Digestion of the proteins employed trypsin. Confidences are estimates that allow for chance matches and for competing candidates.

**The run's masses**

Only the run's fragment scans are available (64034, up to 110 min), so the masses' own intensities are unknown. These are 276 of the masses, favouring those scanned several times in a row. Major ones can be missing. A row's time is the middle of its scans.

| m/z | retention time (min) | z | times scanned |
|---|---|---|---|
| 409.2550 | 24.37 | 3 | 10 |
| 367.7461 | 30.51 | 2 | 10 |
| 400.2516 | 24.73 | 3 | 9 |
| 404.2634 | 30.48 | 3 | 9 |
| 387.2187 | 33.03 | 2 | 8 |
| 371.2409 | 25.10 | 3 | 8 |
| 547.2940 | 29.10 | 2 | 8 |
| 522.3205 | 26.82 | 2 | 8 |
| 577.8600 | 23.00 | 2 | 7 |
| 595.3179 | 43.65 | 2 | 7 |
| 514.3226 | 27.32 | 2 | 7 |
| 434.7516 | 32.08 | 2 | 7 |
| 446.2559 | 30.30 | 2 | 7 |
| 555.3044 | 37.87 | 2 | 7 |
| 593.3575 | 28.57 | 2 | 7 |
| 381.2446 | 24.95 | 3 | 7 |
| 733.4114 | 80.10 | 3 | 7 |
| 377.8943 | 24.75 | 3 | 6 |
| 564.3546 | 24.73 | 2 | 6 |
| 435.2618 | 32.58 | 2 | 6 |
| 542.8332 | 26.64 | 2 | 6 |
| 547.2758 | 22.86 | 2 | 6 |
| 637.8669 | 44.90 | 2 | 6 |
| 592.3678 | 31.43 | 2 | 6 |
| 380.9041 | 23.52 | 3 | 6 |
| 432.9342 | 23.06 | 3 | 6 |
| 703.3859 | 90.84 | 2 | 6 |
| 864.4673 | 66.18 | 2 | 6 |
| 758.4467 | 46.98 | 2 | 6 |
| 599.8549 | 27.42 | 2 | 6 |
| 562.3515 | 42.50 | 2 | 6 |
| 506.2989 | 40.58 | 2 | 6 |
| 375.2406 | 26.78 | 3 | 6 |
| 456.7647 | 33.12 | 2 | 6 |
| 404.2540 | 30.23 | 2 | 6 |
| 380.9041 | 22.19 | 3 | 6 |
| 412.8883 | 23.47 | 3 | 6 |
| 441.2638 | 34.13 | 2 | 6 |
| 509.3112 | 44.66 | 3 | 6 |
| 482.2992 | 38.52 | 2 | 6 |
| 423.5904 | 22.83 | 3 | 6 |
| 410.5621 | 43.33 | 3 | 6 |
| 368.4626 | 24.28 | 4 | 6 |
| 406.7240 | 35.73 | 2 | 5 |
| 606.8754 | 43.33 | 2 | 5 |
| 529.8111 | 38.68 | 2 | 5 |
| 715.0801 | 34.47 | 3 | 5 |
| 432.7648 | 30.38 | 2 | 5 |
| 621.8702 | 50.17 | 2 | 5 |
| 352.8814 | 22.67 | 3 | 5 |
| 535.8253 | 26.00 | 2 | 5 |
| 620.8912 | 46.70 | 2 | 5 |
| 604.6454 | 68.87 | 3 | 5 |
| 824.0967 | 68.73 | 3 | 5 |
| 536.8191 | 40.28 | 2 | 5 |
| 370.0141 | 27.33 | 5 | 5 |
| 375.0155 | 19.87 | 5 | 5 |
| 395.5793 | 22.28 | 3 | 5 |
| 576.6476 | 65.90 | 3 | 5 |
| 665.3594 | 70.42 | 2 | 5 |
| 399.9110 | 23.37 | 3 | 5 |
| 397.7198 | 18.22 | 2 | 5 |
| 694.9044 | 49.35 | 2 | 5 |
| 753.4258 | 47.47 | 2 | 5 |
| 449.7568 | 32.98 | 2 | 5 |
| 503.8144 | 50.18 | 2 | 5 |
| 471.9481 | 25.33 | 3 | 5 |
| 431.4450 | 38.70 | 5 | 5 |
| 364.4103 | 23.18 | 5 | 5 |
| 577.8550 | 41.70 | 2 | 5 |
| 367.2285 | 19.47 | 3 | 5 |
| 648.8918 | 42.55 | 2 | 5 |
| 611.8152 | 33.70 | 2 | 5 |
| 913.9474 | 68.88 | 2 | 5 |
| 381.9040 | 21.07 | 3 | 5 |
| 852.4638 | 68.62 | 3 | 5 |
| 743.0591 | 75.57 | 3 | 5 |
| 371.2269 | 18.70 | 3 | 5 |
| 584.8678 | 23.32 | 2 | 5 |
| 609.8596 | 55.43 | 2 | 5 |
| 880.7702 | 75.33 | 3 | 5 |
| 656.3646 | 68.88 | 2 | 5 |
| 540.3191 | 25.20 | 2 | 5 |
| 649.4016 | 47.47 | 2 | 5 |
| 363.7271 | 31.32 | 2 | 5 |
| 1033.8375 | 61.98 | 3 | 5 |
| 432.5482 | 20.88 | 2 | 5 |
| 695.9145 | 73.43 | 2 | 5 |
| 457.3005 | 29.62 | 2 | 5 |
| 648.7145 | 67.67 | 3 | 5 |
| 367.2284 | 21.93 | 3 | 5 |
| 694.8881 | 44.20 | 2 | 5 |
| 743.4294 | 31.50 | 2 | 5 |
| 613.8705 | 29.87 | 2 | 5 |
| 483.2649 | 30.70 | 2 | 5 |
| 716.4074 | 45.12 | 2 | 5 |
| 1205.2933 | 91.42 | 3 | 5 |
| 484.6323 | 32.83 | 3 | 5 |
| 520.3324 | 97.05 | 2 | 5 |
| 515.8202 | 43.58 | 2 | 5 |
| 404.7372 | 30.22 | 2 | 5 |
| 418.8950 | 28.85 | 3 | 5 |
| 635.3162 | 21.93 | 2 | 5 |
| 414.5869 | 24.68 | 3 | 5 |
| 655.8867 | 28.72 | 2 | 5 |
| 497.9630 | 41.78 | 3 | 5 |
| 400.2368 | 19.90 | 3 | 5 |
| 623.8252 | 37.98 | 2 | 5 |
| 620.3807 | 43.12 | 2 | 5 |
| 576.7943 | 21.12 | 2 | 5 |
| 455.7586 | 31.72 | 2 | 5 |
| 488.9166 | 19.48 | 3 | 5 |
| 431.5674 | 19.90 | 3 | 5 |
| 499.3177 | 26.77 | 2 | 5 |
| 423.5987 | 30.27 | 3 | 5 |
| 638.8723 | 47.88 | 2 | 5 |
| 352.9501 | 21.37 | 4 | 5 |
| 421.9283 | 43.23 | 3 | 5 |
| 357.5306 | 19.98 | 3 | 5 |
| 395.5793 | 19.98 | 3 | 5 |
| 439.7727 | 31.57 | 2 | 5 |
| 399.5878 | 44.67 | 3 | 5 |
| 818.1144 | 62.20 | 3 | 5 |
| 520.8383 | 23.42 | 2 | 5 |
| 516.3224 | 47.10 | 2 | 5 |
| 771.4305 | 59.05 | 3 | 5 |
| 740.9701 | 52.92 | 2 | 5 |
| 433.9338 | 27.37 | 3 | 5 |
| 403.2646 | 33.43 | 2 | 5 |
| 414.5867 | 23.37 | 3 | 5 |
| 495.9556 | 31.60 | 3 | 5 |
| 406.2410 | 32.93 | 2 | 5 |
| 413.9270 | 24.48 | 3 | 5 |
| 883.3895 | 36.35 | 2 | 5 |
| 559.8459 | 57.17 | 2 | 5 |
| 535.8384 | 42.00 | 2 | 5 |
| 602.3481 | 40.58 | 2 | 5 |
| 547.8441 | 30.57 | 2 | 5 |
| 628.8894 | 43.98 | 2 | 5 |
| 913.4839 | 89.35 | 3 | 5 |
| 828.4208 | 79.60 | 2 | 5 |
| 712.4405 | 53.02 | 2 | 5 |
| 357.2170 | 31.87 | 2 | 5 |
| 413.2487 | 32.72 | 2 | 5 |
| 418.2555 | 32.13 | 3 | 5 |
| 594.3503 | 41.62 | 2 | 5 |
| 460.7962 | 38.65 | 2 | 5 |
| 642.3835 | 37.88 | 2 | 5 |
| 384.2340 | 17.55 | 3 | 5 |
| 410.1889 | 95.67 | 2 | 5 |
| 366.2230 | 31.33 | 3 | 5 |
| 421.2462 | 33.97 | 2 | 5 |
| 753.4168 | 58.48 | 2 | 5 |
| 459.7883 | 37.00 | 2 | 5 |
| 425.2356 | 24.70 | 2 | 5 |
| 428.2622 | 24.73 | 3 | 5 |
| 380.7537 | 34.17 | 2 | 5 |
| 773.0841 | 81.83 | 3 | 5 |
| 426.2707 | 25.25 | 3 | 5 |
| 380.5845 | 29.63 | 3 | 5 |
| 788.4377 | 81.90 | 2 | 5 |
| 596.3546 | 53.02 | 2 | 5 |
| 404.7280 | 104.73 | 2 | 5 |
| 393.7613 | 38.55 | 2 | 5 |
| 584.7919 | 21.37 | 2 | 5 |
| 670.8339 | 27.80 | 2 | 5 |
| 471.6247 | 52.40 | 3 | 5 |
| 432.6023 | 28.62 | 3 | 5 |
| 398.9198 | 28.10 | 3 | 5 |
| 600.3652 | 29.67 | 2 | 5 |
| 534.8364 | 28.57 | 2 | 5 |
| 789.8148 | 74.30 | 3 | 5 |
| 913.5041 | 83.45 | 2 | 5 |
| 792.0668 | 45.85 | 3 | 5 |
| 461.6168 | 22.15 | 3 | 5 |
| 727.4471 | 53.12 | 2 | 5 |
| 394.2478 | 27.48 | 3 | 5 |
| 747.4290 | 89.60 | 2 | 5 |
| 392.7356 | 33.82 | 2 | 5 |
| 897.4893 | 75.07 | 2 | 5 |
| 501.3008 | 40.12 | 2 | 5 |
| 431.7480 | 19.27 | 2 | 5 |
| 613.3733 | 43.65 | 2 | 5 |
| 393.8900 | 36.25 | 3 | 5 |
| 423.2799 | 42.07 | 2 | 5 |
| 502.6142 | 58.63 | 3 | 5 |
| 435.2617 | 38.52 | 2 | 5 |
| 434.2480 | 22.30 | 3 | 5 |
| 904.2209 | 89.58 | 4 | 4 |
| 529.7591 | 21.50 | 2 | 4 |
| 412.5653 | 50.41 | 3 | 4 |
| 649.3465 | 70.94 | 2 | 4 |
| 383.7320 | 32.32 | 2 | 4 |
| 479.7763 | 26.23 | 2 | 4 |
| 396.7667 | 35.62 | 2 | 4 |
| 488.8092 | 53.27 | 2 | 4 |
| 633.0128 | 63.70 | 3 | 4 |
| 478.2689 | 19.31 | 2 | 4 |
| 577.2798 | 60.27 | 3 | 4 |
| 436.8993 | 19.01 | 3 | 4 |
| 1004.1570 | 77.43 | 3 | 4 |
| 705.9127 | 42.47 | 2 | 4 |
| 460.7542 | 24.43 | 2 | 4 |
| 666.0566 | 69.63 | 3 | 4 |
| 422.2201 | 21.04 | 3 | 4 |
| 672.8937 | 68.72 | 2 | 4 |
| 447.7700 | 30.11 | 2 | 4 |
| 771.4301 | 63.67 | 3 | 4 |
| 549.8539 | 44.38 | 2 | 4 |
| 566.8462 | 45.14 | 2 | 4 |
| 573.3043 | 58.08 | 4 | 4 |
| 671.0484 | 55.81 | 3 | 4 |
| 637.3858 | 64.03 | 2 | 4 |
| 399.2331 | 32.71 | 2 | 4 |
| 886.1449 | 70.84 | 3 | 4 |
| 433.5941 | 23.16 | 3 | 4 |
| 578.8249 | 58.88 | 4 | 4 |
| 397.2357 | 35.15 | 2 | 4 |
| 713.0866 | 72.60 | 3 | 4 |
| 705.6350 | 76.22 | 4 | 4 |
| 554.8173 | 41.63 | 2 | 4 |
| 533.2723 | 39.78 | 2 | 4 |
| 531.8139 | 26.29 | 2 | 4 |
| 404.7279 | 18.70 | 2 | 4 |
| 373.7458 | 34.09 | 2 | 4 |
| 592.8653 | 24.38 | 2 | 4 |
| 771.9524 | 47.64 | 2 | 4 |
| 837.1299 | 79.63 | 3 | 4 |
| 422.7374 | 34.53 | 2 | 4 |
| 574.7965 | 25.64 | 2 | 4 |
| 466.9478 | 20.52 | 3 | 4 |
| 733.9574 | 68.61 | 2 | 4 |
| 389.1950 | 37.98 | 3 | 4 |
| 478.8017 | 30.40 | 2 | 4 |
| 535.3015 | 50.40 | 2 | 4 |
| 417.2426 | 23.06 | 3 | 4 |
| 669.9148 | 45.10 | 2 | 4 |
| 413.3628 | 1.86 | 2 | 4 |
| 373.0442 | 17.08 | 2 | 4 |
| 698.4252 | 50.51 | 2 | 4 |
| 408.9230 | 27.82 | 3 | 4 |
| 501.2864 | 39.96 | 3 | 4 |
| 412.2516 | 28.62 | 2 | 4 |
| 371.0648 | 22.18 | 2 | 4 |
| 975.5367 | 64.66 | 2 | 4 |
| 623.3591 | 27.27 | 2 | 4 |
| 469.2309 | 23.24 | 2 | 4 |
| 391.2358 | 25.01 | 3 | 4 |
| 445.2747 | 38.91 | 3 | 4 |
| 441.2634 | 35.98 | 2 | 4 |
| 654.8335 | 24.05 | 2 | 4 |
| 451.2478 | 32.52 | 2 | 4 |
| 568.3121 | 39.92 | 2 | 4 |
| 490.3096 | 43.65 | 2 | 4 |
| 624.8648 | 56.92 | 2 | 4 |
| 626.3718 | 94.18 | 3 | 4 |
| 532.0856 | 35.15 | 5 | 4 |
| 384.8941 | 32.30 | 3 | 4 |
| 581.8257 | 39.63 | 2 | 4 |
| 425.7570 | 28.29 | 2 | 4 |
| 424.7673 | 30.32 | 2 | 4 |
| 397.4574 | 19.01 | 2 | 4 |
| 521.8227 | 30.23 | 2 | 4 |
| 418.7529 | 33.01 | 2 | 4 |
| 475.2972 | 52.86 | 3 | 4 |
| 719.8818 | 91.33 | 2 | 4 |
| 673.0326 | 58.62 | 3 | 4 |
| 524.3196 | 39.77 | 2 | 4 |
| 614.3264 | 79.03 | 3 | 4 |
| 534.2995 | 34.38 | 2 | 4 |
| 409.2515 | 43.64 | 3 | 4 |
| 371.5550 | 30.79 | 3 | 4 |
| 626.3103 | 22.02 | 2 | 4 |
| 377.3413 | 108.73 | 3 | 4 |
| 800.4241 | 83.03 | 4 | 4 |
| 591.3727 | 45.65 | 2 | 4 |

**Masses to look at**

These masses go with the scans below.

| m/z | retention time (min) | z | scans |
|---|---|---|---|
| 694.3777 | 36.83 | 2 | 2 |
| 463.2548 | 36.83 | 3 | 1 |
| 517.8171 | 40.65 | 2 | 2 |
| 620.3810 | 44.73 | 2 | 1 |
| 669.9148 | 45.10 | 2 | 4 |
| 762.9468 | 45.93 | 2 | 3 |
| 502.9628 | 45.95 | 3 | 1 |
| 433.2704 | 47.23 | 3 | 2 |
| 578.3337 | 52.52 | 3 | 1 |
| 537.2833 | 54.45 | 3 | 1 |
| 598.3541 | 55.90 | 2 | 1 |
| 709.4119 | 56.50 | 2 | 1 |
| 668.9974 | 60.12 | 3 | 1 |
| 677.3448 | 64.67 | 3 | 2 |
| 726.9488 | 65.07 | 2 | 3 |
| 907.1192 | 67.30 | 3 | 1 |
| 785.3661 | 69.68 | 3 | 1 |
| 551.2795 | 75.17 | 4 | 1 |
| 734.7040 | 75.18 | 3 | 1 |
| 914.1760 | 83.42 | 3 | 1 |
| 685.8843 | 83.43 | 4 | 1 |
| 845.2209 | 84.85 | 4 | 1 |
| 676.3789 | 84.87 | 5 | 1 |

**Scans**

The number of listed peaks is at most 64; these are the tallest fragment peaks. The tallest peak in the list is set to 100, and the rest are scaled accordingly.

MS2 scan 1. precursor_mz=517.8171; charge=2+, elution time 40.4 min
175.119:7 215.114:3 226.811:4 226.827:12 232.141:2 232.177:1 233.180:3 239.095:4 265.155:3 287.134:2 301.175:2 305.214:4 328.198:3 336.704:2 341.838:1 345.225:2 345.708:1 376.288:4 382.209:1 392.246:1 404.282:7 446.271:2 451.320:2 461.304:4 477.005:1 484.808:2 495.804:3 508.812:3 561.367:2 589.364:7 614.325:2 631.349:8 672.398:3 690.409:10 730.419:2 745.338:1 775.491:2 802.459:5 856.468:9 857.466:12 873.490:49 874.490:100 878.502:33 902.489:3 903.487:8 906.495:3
Possible sequences:
1. [+304.2071]-VGQTLGR 99%
Labelled peaks: 175.119 y1, 215.114 y2-NH3, 232.141 y2, 305.214 intact tag, 328.198 y3-NH3, 345.225 y3, 376.288 a1, 404.282 b1, 446.271 y4, 461.304 b2, 508.812 precursor-H2O²⁺, 561.367 a3, 589.364 b3, 614.325 y6-NH3, 631.349 y6, 672.398 b4-H2O, 690.409 b4

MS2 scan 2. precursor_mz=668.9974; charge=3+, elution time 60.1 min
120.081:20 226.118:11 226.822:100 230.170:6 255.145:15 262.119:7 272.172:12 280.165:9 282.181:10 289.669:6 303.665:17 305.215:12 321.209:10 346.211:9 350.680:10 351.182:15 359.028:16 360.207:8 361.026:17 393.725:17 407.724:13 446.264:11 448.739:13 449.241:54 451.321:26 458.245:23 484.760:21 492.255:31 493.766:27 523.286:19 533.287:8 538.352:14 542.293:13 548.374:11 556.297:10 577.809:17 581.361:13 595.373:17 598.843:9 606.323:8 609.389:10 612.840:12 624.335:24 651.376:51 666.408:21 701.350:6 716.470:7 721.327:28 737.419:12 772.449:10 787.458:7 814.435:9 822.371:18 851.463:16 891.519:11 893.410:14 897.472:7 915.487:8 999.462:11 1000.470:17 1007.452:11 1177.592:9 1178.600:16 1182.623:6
Possible sequences:
1. [+304.2071]-M[+15.9949]ATLNFNATGGDGYPR 99%
Labelled peaks: 120.081 immonium F, 255.145 y2-NH3, 272.172 y2, 305.215 intact tag, 492.255 y4, 523.286 b2, 606.323 b3-H2O, 624.335 b3, 721.327 y7, 737.419 b4, 787.458 b5-CH4SO, 822.371 y8, 851.463 b5, 893.410 y9, 1007.452 y10

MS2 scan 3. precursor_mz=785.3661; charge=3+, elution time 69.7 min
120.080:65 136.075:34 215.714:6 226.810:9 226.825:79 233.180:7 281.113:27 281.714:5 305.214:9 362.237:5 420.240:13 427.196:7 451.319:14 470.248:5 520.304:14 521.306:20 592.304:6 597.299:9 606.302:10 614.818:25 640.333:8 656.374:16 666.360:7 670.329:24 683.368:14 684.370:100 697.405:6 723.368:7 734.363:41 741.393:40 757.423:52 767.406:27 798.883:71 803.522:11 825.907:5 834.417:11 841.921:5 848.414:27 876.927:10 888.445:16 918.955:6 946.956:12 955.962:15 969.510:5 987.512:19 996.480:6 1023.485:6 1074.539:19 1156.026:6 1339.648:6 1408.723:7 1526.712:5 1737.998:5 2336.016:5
Possible sequences:
1. [+304.2071]-DGYTFVSHQQEVGTGYFD 99%
Labelled peaks: 120.080 immonium F, 136.075 immonium Y, 281.113 y2, 305.214 intact tag, 420.240 b1, 597.299 b8-H2O²⁺, 606.302 b8²⁺, 640.333 b3, 670.329 b9²⁺, 723.368 b4-H2O, 734.363 b10²⁺, 798.883 b11²⁺, 848.414 b12²⁺, 876.927 b13²⁺, 888.445 b5, 946.956 b15-H2O²⁺, 955.962 b15²⁺, 969.510 b6-H2O, 987.512 b6, 1074.539 b7, 1339.648 b9

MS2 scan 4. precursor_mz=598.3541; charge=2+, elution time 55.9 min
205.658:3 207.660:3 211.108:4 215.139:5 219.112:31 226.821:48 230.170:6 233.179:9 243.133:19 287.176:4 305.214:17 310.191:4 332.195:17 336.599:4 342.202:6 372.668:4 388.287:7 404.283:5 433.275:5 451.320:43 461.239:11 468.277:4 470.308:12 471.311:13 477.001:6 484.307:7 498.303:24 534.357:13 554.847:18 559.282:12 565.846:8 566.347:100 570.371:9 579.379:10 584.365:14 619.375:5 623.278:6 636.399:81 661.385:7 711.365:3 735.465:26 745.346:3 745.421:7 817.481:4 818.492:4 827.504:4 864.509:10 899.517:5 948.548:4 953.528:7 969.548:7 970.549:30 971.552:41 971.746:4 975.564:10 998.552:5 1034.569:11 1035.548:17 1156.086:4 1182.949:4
Possible sequences:
1. AFIEVGQK[+304.2071] 99%
Labelled peaks: 219.112 b2, 305.214 intact tag, 332.195 b3, 342.202 internal-IEV, 451.320 y1, 461.239 b4, 579.379 y2, 619.375 y3-NH3, 636.399 y3, 735.465 y4, 864.509 y5

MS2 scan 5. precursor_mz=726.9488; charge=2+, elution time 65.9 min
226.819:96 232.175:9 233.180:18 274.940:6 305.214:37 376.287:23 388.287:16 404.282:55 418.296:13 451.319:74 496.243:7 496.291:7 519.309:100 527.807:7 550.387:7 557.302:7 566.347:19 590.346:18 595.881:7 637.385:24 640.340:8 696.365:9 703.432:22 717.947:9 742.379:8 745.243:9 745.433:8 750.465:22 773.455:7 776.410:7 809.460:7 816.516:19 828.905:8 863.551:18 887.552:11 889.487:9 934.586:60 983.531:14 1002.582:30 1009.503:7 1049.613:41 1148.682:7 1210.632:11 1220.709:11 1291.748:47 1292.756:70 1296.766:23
Possible sequences:
1. [+304.2071]-VN[+0.9840]ALLADK[+304.2071] 99%
Labelled peaks: 305.214 intact tag, 376.287 a1, 404.282 b1, 451.319 y1, 519.309 b2, 566.347 y2, 590.346 b3, 637.385 y3, 703.432 b4, 717.947 precursor-H2O²⁺, 750.465 y4, 816.516 b5, 863.551 y5, 887.552 b6, 934.586 y6, 1002.582 b7, 1049.613 y7

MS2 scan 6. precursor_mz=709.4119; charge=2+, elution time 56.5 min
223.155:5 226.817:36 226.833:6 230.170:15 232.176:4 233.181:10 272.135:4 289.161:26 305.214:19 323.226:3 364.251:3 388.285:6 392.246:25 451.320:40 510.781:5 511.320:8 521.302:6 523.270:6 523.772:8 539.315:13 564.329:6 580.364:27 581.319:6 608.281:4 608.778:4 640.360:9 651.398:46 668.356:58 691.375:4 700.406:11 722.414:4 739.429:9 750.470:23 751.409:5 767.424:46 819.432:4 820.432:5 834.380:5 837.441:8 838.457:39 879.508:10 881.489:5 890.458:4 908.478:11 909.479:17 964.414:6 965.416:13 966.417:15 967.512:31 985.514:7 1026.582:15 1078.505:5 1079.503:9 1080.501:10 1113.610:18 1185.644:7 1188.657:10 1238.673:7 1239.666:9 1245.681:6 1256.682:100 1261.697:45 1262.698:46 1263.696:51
Possible sequences:
1. [+304.2071]-SFEVAEK[+304.2071] 99%
Labelled peaks: 305.214 intact tag, 364.251 a1, 392.246 b1, 451.320 y1, 511.320 a2, 521.302 b2-H2O, 539.315 b2, 580.364 y2, 640.360 a3, 651.398 y3, 668.356 b3, 700.406 precursor-H2O²⁺, 739.429 a4, 750.470 y4, 767.424 b4, 838.457 b5, 879.508 y5, 967.512 b6, 1026.582 y6
Probable co-eluting peptide: [+304.2071]-TTGWSAHIMEQTADNR/3 at m/z 708.01, with 289.161 y2, 564.329 b3, 837.441 b5, 908.478 b6, 964.414 y8

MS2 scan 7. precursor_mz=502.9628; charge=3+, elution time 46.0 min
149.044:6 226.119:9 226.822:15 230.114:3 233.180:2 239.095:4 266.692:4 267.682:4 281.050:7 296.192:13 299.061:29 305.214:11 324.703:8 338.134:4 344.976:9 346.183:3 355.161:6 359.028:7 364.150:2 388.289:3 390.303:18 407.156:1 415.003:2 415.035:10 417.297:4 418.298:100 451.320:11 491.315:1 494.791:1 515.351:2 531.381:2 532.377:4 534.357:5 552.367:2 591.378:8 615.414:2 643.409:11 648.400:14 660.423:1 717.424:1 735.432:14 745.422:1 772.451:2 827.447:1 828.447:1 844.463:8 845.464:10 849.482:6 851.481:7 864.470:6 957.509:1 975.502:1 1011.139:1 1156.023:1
Possible sequences:
1. [+304.2071]-IPQESGGT[-18.0106]K[+304.2071] 90%
Labelled peaks: 226.119 internal-PQ, 267.682 y2²⁺, 296.192 y3²⁺, 305.214 intact tag, 324.703 y4²⁺, 355.161 internal-PQE, 390.303 a1, 418.298 b1, 451.320 y1, 515.351 b2, 534.357 y2, 591.378 y3, 615.414 a3, 643.409 b3, 648.400 y4, 717.424 y5-H2O, 735.432 y5, 772.451 b4, 864.470 y6, 975.502 y7-NH3

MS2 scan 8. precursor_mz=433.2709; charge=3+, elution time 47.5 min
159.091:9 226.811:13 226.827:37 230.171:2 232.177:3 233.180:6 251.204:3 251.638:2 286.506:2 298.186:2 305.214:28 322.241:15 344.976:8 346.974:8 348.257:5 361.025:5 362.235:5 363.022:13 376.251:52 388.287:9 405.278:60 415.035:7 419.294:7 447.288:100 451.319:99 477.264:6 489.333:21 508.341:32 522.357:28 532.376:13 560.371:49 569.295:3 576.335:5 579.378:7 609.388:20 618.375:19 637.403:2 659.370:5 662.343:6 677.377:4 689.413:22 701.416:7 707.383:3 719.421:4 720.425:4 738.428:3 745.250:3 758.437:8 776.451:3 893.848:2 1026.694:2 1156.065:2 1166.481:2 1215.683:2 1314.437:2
Possible sequences:
1. [+304.2071]-AALESAK[+304.2071] 99%
Labelled peaks: 305.214 intact tag, 348.257 a1, 376.251 b1, 419.294 a2, 447.288 b2, 451.319 y1, 522.357 y2, 532.376 a3, 560.371 b3, 609.388 y3, 689.413 b4, 720.425 y4-H2O, 738.428 y4, 758.437 b5-H2O, 776.451 b5

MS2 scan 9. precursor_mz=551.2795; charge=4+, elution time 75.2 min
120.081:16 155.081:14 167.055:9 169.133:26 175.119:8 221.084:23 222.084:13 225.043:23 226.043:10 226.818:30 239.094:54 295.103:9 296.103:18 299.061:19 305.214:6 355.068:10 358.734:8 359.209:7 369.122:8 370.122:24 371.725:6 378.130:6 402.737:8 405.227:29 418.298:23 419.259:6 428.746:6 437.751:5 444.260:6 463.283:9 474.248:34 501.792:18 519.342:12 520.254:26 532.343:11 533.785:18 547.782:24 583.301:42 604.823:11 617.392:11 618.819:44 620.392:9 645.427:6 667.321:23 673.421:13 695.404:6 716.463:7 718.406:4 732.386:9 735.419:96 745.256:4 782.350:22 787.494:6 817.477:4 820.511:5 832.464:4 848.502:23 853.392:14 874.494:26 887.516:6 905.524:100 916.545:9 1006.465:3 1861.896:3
Possible sequences:
1. FK[+304.2071]DHDFAAIADFDMVR 99%
Labelled peaks: 120.081 immonium F, 175.119 y1, 305.214 intact tag, 378.130 internal-DFD, 405.227 y3, 474.248 b5²⁺, 520.254 y4, 547.782 b6²⁺, 583.301 b7²⁺, 618.819 b8²⁺, 667.321 y5, 695.404 b3, 782.350 y6, 832.464 b4, 853.392 y7

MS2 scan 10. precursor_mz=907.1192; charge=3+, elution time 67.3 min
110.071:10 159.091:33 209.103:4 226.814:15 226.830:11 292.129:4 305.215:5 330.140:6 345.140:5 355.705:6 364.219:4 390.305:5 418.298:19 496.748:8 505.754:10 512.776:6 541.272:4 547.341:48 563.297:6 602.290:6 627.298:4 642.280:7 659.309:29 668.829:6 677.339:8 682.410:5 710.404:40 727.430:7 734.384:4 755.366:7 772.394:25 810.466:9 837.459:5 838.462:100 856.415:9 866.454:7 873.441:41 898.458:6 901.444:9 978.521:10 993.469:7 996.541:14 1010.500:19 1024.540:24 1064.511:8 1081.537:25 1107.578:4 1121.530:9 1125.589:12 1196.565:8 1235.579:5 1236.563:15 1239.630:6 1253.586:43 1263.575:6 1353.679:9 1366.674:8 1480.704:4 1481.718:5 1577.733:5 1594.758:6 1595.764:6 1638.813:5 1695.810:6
Possible sequences:
1. [+304.2071]-LEYQWTNNIGDAHTIGTRPDN 99%
Labelled peaks: 110.071 immonium H, 159.091 immonium W, 209.103 internal-AH, 292.129 internal-YQ, 305.215 intact tag, 330.140 internal-TNN, 345.140 y3, 390.305 a1, 418.298 b1, 496.748 y9-H2O²⁺, 505.754 y9²⁺, 541.272 y10²⁺, 547.341 b2, 602.290 y5, 627.298 y12²⁺, 642.280 y6-NH3, 659.309 y6, 682.410 a3, 710.404 b3, 755.366 y7-NH3, 772.394 y7, 810.466 a4, 838.462 b4, 856.415 y8-NH3, 873.441 y8, 901.444 precursor-NH3³⁺, 993.469 y9-NH3, 996.541 a5, 1010.500 y9, 1024.540 b5, 1064.511 y10-NH3, 1081.537 y10, 1107.578 b6-H2O, 1125.589 b6, 1196.565 y11, 1235.579 y12-H2O, 1236.563 y12-NH3, 1239.630 b7, 1253.586 y12, 1353.679 b8, 1366.674 y13, 1480.704 y14, 1481.718 y14 isotope, 1577.733 y15-NH3, 1594.758 y15, 1595.764 y15 isotope, 1638.813 b11, 1695.810 y16

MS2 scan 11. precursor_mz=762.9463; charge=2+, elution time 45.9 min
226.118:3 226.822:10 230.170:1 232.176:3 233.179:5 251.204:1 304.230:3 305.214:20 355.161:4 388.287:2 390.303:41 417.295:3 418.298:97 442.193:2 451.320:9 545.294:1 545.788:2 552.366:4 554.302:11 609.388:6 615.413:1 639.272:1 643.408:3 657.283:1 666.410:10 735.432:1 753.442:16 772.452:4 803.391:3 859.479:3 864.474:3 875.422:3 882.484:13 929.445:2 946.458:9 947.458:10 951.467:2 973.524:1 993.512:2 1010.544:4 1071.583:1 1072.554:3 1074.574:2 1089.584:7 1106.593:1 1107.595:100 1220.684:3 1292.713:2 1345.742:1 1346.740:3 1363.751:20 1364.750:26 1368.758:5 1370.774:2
Compared with scan 7, the neutral mass is about 18.01 Da heavier. The peaks in common include that scan's b1, b3, b4 and y1. Shifted by that mass: scan 7's y2 to 552.366, y3 to 609.388, y4 to 666.410, y5 to 753.442, y6 to 882.484.
Possible sequences:
1. [+304.2071]-IPQESGGTK[+304.2071] 99%
Labelled peaks: 226.118 internal-PQ, 305.214 intact tag, 355.161 internal-PQE, 390.303 a1, 418.298 b1, 442.193 internal-PQES, 451.320 y1, 545.294 y8-H2O²⁺, 545.788 y8-NH3²⁺, 552.366 y2, 554.302 y8²⁺, 609.388 y3, 615.413 a3, 643.408 b3, 666.410 y4, 735.432 y5-H2O, 753.442 y5, 772.452 b4, 859.479 b5, 864.474 y6-H2O, 882.484 y6, 973.524 b7, 993.512 y7-NH3, 1010.544 y7, 1074.574 b8, 1089.584 y8-H2O, 1107.595 y8

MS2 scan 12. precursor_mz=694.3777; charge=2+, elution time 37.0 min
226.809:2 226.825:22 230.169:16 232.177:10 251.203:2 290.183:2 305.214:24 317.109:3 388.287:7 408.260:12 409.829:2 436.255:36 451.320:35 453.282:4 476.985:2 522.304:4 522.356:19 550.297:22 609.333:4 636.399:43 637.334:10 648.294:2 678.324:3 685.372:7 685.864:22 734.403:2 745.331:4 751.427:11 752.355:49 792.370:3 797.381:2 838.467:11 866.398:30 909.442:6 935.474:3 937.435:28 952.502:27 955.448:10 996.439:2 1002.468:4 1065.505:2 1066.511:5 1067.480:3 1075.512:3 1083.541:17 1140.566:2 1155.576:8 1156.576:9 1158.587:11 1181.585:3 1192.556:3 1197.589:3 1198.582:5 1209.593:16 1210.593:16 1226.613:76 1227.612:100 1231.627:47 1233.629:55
Possible sequences:
1. [+304.2071]-MNSDNAK[+304.2071] 99%
Labelled peaks: 305.214 intact tag, 317.109 internal-NSD, 408.260 a1, 436.255 b1, 451.320 y1, 522.304 a2, 522.356 y2, 550.297 b2, 609.333 a3, 636.399 y3, 637.334 b3, 685.372 precursor-H2O²⁺, 685.864 precursor-NH3²⁺, 734.403 y4-NH3, 751.427 y4, 752.355 b4, 866.398 b5, 909.442 a6, 935.474 y6-NH3, 937.435 b6, 952.502 y6

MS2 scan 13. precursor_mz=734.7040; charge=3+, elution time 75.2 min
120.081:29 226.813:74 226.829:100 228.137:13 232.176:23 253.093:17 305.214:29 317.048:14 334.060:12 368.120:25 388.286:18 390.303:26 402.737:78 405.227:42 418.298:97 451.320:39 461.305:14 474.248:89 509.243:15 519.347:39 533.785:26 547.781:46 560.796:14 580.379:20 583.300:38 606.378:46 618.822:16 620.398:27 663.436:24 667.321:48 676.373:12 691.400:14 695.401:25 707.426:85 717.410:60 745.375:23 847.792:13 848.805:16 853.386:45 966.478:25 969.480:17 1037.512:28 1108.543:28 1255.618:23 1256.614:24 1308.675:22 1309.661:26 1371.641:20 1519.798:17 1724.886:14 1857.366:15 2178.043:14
The same neutral mass as scan 9, at another charge and at about the same time. The peaks in common include scan 9's b3, b5²⁺, b6²⁺, b7²⁺, b8²⁺, y3, y5 and y7.
Possible sequences:
1. FK[+304.2071]DHDFAAIADFDMVR 99%
Labelled peaks: 120.081 immonium F, 305.214 intact tag, 368.120 internal-DHD, 405.227 y3, 474.248 b5²⁺, 547.781 b6²⁺, 580.379 b2, 583.300 b7²⁺, 618.822 b8²⁺, 667.321 y5, 695.401 b3, 853.386 y7, 966.478 y8, 1037.512 y9, 1108.543 y10, 1255.618 y11, 1256.614 y11 isotope

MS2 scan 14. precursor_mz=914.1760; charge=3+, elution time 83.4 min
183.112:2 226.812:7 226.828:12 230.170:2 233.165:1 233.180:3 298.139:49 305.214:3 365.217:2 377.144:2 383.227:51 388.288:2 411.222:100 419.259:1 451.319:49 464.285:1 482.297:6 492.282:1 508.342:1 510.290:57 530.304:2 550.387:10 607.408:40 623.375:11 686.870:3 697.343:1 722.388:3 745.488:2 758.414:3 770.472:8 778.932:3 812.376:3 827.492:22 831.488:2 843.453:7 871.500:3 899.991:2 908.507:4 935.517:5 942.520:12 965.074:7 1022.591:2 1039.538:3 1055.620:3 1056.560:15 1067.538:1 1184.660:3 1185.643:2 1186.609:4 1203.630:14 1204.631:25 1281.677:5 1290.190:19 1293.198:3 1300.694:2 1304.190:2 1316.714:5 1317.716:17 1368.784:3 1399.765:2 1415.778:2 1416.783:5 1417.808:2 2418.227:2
Possible sequences:
1. [+304.2071]-NYDDK[+304.2071]QALELAIVENIQR 90%
Labelled peaks: 305.214 intact tag, 419.259 b1, 530.304 y4, 686.870 b6²⁺, 697.343 b3, 722.388 b7²⁺, 758.414 y6, 778.932 b8²⁺, 812.376 b4, 843.453 b9²⁺, 871.500 y7, 899.991 b10²⁺, 908.507 precursor-NH3³⁺, 935.517 b11²⁺, 965.074 y14²⁺, 1022.591 y15²⁺, 1055.620 y9, 1184.660 y10, 1368.784 y12

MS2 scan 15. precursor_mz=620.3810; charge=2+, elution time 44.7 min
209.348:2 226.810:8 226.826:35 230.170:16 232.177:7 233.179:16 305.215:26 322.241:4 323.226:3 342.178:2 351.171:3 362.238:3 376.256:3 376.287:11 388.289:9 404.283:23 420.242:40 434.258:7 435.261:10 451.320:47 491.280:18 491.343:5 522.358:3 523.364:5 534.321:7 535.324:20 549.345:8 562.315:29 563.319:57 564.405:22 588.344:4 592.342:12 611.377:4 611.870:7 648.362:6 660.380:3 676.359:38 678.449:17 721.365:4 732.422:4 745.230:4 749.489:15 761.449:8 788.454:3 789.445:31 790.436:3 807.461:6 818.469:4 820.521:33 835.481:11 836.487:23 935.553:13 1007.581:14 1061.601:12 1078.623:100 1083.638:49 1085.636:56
Possible sequences: no reliable match

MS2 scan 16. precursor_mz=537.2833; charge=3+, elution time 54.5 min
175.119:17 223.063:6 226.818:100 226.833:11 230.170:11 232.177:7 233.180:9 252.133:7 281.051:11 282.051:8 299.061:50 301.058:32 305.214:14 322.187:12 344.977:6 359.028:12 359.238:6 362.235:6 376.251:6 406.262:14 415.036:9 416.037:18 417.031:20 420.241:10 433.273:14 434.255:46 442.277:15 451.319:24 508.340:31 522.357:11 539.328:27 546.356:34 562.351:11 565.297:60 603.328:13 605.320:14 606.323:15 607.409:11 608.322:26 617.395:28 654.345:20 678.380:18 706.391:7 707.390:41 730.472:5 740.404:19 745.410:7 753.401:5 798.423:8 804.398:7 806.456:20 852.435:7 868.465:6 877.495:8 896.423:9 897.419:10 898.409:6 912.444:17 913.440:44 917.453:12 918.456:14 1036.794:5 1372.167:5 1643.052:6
Possible sequences:
1. [+304.2071]-EMLQNSPM[+15.9949]ALR 99%
Labelled peaks: 175.119 y1, 305.214 intact tag, 359.238 y3, 406.262 a1, 434.255 b1, 442.277 y4-CH4SO, 539.328 y5-CH4SO, 565.297 b2, 603.328 y5, 678.380 b3, 740.404 y7-CH4SO, 804.398 y7, 868.465 y8-CH4SO
Probable co-eluting peptide: [+304.2071]-STDVVAQVGK[+304.2071]/3 at m/z 537.99, with 451.319 y1, 508.340 y2, 607.409 y3, 608.322 b3, 707.390 b4, 806.456 b5, 877.495 b6

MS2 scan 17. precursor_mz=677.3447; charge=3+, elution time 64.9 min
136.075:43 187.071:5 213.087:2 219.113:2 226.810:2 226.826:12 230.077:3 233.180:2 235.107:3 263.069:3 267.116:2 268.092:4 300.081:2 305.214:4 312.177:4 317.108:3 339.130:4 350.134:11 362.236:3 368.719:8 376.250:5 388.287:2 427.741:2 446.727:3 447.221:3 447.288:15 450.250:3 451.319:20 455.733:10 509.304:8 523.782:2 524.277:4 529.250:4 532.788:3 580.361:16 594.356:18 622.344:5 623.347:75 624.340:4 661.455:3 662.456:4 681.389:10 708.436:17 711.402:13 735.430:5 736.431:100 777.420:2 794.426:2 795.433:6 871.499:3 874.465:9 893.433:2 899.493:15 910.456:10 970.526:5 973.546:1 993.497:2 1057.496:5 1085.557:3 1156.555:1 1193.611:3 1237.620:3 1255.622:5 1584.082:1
Possible sequences:
1. [+304.2071]-AAFSNDM[+15.9949]VYMEK[+304.2071] 99%
Labelled peaks: 136.075 immonium Y, 305.214 intact tag, 317.108 internal-SND, 376.250 b1, 447.288 b2, 451.319 y1, 580.361 y2, 594.356 b3, 681.389 b4, 711.402 y3, 777.420 b5-H2O, 795.433 b5, 874.465 y4, 893.433 b6-NH3, 910.456 b6, 993.497 b7-CH4SO, 1057.496 b7, 1156.555 b8, 1255.622 b9-CH4SO

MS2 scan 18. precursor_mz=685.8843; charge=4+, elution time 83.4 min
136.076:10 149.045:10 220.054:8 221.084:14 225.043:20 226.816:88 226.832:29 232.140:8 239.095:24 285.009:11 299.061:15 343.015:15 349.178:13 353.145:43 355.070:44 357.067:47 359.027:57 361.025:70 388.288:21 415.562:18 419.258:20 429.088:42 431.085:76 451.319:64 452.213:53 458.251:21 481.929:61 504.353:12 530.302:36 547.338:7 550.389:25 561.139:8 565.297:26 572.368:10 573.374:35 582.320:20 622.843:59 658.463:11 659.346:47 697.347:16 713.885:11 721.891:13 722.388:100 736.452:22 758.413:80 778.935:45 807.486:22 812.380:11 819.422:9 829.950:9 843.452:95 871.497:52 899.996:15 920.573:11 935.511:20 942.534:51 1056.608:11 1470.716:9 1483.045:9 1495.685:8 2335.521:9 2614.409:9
The same neutral mass as scan 14, at another charge and at about the same time. Recurring here: scan 14's b7²⁺, b8²⁺, b9²⁺, b10²⁺, b11²⁺, y4, y6 and y7.
Possible sequences:
1. [+304.2071]-NYDDK[+304.2071]QALELAIVENIQR 99%
Labelled peaks: 136.076 immonium Y, 419.258 b1, 530.302 y4, 565.297 b2-NH3, 582.320 b2, 622.843 b5²⁺, 659.346 y5, 697.347 b3, 722.388 b7²⁺, 758.413 y6, 778.935 b8²⁺, 812.380 b4, 843.452 b9²⁺, 871.497 y7, 899.996 b10²⁺, 935.511 b11²⁺, 942.534 y8

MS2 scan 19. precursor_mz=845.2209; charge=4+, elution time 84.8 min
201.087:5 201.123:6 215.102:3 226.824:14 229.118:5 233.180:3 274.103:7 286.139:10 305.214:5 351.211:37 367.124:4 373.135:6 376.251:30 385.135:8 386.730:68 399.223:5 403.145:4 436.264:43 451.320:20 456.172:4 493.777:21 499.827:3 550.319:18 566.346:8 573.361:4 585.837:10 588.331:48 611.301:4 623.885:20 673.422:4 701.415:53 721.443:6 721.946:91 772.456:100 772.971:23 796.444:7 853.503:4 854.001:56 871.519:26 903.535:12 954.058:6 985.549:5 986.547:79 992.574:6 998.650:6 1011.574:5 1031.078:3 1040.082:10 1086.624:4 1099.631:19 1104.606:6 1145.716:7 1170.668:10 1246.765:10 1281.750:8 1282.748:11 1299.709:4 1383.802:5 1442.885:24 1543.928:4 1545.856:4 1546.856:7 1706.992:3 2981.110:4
Possible sequences:
1. [+304.2071]-APDLAVDIAEGDTVYTPVTFK[+304.2071]DK[+304.2071] 99%
Labelled peaks: 201.087 internal-AE, 201.123 internal-TV, 215.102 internal-VD, 229.118 internal-DL, 274.103 internal-GDT, 286.139 internal-AVD, 305.214 intact tag, 373.135 internal-AEGD, 376.251 b1, 399.223 internal-DLAV, 403.145 internal-EGDT, 451.320 y1, 499.827 y3²⁺, 566.346 y2, 573.361 y4²⁺, 588.331 b3, 611.301 internal-PDLAVD, 623.885 y5²⁺, 673.422 y6²⁺, 701.415 b4, 721.946 y7²⁺, 772.456 b5, 853.503 b6-H2O, 854.001 y9²⁺, 871.519 b6, 903.535 y10²⁺, 954.058 y11²⁺, 986.547 b7, 992.574 internal-PVTFK[+304.2071]D, 998.650 y3, 1011.574 y12²⁺, 1031.078 y13-H2O²⁺, 1040.082 y13²⁺, 1099.631 b8, 1104.606 y14²⁺, 1145.716 y4, 1170.668 b9, 1246.765 y5, 1299.709 b10, 1442.885 y7, 1543.928 y8, 1706.992 y9

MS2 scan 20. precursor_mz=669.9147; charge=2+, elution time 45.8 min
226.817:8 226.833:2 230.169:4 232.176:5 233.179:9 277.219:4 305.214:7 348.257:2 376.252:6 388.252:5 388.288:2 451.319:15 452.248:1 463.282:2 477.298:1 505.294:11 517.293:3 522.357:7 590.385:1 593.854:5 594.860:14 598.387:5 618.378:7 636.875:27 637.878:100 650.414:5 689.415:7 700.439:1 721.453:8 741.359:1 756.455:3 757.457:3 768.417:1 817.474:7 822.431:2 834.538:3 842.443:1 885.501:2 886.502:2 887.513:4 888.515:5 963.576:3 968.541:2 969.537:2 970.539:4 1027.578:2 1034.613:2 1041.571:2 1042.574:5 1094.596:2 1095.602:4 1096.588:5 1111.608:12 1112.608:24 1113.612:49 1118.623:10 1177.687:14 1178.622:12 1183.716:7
Possible sequences:
1. [+304.2071]-AEIAQAK[+304.2071] 99%
Labelled peaks: 305.214 intact tag, 348.257 a1, 376.252 b1, 451.319 y1, 477.298 a2, 505.294 b2, 522.357 y2, 590.385 a3, 618.378 b3, 650.414 y3, 689.415 b4, 721.453 y4, 817.474 b5, 834.538 y5, 888.515 b6, 963.576 y6

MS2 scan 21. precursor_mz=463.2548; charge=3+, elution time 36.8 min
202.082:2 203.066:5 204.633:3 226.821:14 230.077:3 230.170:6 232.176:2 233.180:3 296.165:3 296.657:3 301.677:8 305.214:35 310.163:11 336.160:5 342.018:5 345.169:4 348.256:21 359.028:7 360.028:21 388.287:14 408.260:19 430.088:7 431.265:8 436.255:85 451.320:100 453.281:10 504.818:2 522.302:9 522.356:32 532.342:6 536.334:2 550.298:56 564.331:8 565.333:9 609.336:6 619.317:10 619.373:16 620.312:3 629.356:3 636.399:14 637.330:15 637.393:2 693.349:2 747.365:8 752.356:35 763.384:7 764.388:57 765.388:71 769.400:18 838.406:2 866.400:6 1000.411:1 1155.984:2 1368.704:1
Same neutral mass as scan 12, in a different charge state and at about the same time. Recurring here: scan 12's b1, b2, b3, b4, b5, y1, y2 and y3.
Possible sequences:
1. [+304.2071]-MNSDNAK[+304.2071] 99%
Labelled peaks: 202.082 internal-NS, 203.066 internal-SD, 230.077 internal-DN, 305.214 intact tag, 408.260 a1, 436.255 b1, 451.320 y1, 522.302 a2, 522.356 y2, 550.298 b2, 609.336 a3, 619.317 b3-H2O, 619.373 y3-NH3, 636.399 y3, 637.330 b3, 752.356 b4, 838.406 a5, 866.400 b5

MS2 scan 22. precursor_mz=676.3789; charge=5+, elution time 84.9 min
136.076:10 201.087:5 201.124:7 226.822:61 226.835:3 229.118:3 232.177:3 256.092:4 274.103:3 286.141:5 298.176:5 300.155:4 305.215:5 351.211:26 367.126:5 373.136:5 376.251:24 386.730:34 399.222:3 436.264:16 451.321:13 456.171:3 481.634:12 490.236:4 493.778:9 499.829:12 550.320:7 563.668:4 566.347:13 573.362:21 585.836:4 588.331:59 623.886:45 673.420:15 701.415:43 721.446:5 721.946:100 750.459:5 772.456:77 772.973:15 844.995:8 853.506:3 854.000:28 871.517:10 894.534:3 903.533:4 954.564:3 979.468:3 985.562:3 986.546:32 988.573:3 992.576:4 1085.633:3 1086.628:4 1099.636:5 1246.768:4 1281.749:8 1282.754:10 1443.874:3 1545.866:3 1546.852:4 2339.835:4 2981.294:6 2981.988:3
Same neutral mass as scan 19, at another charge and at about the same time. Recurring here: scan 19's y3²⁺, y4²⁺, y5, y5²⁺, y6²⁺, y7²⁺, y9²⁺ and y10²⁺.
Possible sequences:
1. [+304.2071]-APDLAVDIAEGDTVYTPVTFK[+304.2071]DK[+304.2071] 99%
Labelled peaks: 136.076 immonium Y, 201.087 internal-AE, 201.124 internal-TV, 229.118 internal-DL, 256.092 internal-GDT-H2O, 274.103 internal-GDT, 286.141 internal-AVD, 298.176 internal-TPV, 300.155 internal-DLA, 305.215 intact tag, 373.136 internal-AEGD, 376.251 b1, 399.222 internal-DLAV, 451.321 y1, 481.634 y7³⁺, 499.829 y3²⁺, 566.347 y2, 573.362 y4²⁺, 588.331 b3, 623.886 y5²⁺, 673.420 y6²⁺, 701.415 b4, 721.946 y7²⁺, 772.456 b5, 844.995 y9-H2O²⁺, 853.506 b6-H2O, 854.000 y9²⁺, 871.517 b6, 894.534 y10-H2O²⁺, 903.533 y10²⁺, 986.546 b7, 992.576 internal-PVTFK[+304.2071]D, 1099.636 b8, 1246.768 y5

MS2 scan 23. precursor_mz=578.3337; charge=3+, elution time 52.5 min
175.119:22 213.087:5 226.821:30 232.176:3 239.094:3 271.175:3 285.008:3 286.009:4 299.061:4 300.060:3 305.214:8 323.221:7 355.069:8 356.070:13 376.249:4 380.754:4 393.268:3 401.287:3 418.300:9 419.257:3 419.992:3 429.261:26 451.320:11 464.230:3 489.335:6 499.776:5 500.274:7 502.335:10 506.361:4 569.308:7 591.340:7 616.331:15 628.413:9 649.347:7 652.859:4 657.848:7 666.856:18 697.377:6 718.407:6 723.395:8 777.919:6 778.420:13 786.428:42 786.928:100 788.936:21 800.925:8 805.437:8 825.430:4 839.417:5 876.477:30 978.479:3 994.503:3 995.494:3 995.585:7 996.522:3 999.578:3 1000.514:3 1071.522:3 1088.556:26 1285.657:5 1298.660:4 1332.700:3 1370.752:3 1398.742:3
Possible sequences:
1. [+304.2071]-IARPDASSETLIR 99%
Labelled peaks: 175.119 y1, 271.175 y2-NH3, 305.214 intact tag, 323.221 b3²⁺, 401.287 y3, 418.300 b1, 429.261 b5²⁺, 489.335 b2, 502.335 y4, 616.331 b9²⁺, 628.413 b3-NH3, 649.347 y12-H2O²⁺, 657.848 b10-H2O²⁺, 666.856 b10²⁺, 718.407 y6, 723.395 b11²⁺, 805.437 y7, 876.477 y8, 1071.522 y10-NH3, 1088.556 y10, 1298.660 y12-NH3, 1332.700 b10

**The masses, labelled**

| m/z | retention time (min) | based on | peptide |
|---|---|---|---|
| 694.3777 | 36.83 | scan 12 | [+304.2071]-MNSDNAK[+304.2071] |
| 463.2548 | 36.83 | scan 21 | [+304.2071]-MNSDNAK[+304.2071] |
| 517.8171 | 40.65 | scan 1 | [+304.2071]-VGQTLGR |
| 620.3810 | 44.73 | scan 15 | unlabelled |
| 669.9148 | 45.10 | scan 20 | [+304.2071]-AEIAQAK[+304.2071] |
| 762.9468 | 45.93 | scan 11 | [+304.2071]-IPQESGGTK[+304.2071] |
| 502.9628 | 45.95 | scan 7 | [+304.2071]-IPQESGGT[-18.0106]K[+304.2071] |
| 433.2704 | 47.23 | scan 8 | [+304.2071]-AALESAK[+304.2071] |
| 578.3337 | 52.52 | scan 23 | [+304.2071]-IARPDASSETLIR |
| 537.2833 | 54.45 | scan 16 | [+304.2071]-EMLQNSPM[+15.9949]ALR |
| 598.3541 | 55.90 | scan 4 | AFIEVGQK[+304.2071] |
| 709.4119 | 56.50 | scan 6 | [+304.2071]-SFEVAEK[+304.2071] |
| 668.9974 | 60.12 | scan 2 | [+304.2071]-M[+15.9949]ATLNFNATGGDGYPR |
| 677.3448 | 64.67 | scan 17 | [+304.2071]-AAFSNDM[+15.9949]VYMEK[+304.2071] |
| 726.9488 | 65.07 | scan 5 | [+304.2071]-VN[+0.9840]ALLADK[+304.2071] |
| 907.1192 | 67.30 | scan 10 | [+304.2071]-LEYQWTNNIGDAHTIGTRPDN |
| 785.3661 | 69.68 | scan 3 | [+304.2071]-DGYTFVSHQQEVGTGYFD |
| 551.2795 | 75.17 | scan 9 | FK[+304.2071]DHDFAAIADFDMVR |
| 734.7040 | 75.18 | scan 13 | FK[+304.2071]DHDFAAIADFDMVR |
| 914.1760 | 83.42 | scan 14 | [+304.2071]-NYDDK[+304.2071]QALELAIVENIQR |
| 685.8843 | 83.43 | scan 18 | [+304.2071]-NYDDK[+304.2071]QALELAIVENIQR |
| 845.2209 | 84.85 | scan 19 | [+304.2071]-APDLAVDIAEGDTVYTPVTFK[+304.2071]DK[+304.2071] |
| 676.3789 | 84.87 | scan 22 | [+304.2071]-APDLAVDIAEGDTVYTPVTFK[+304.2071]DK[+304.2071] |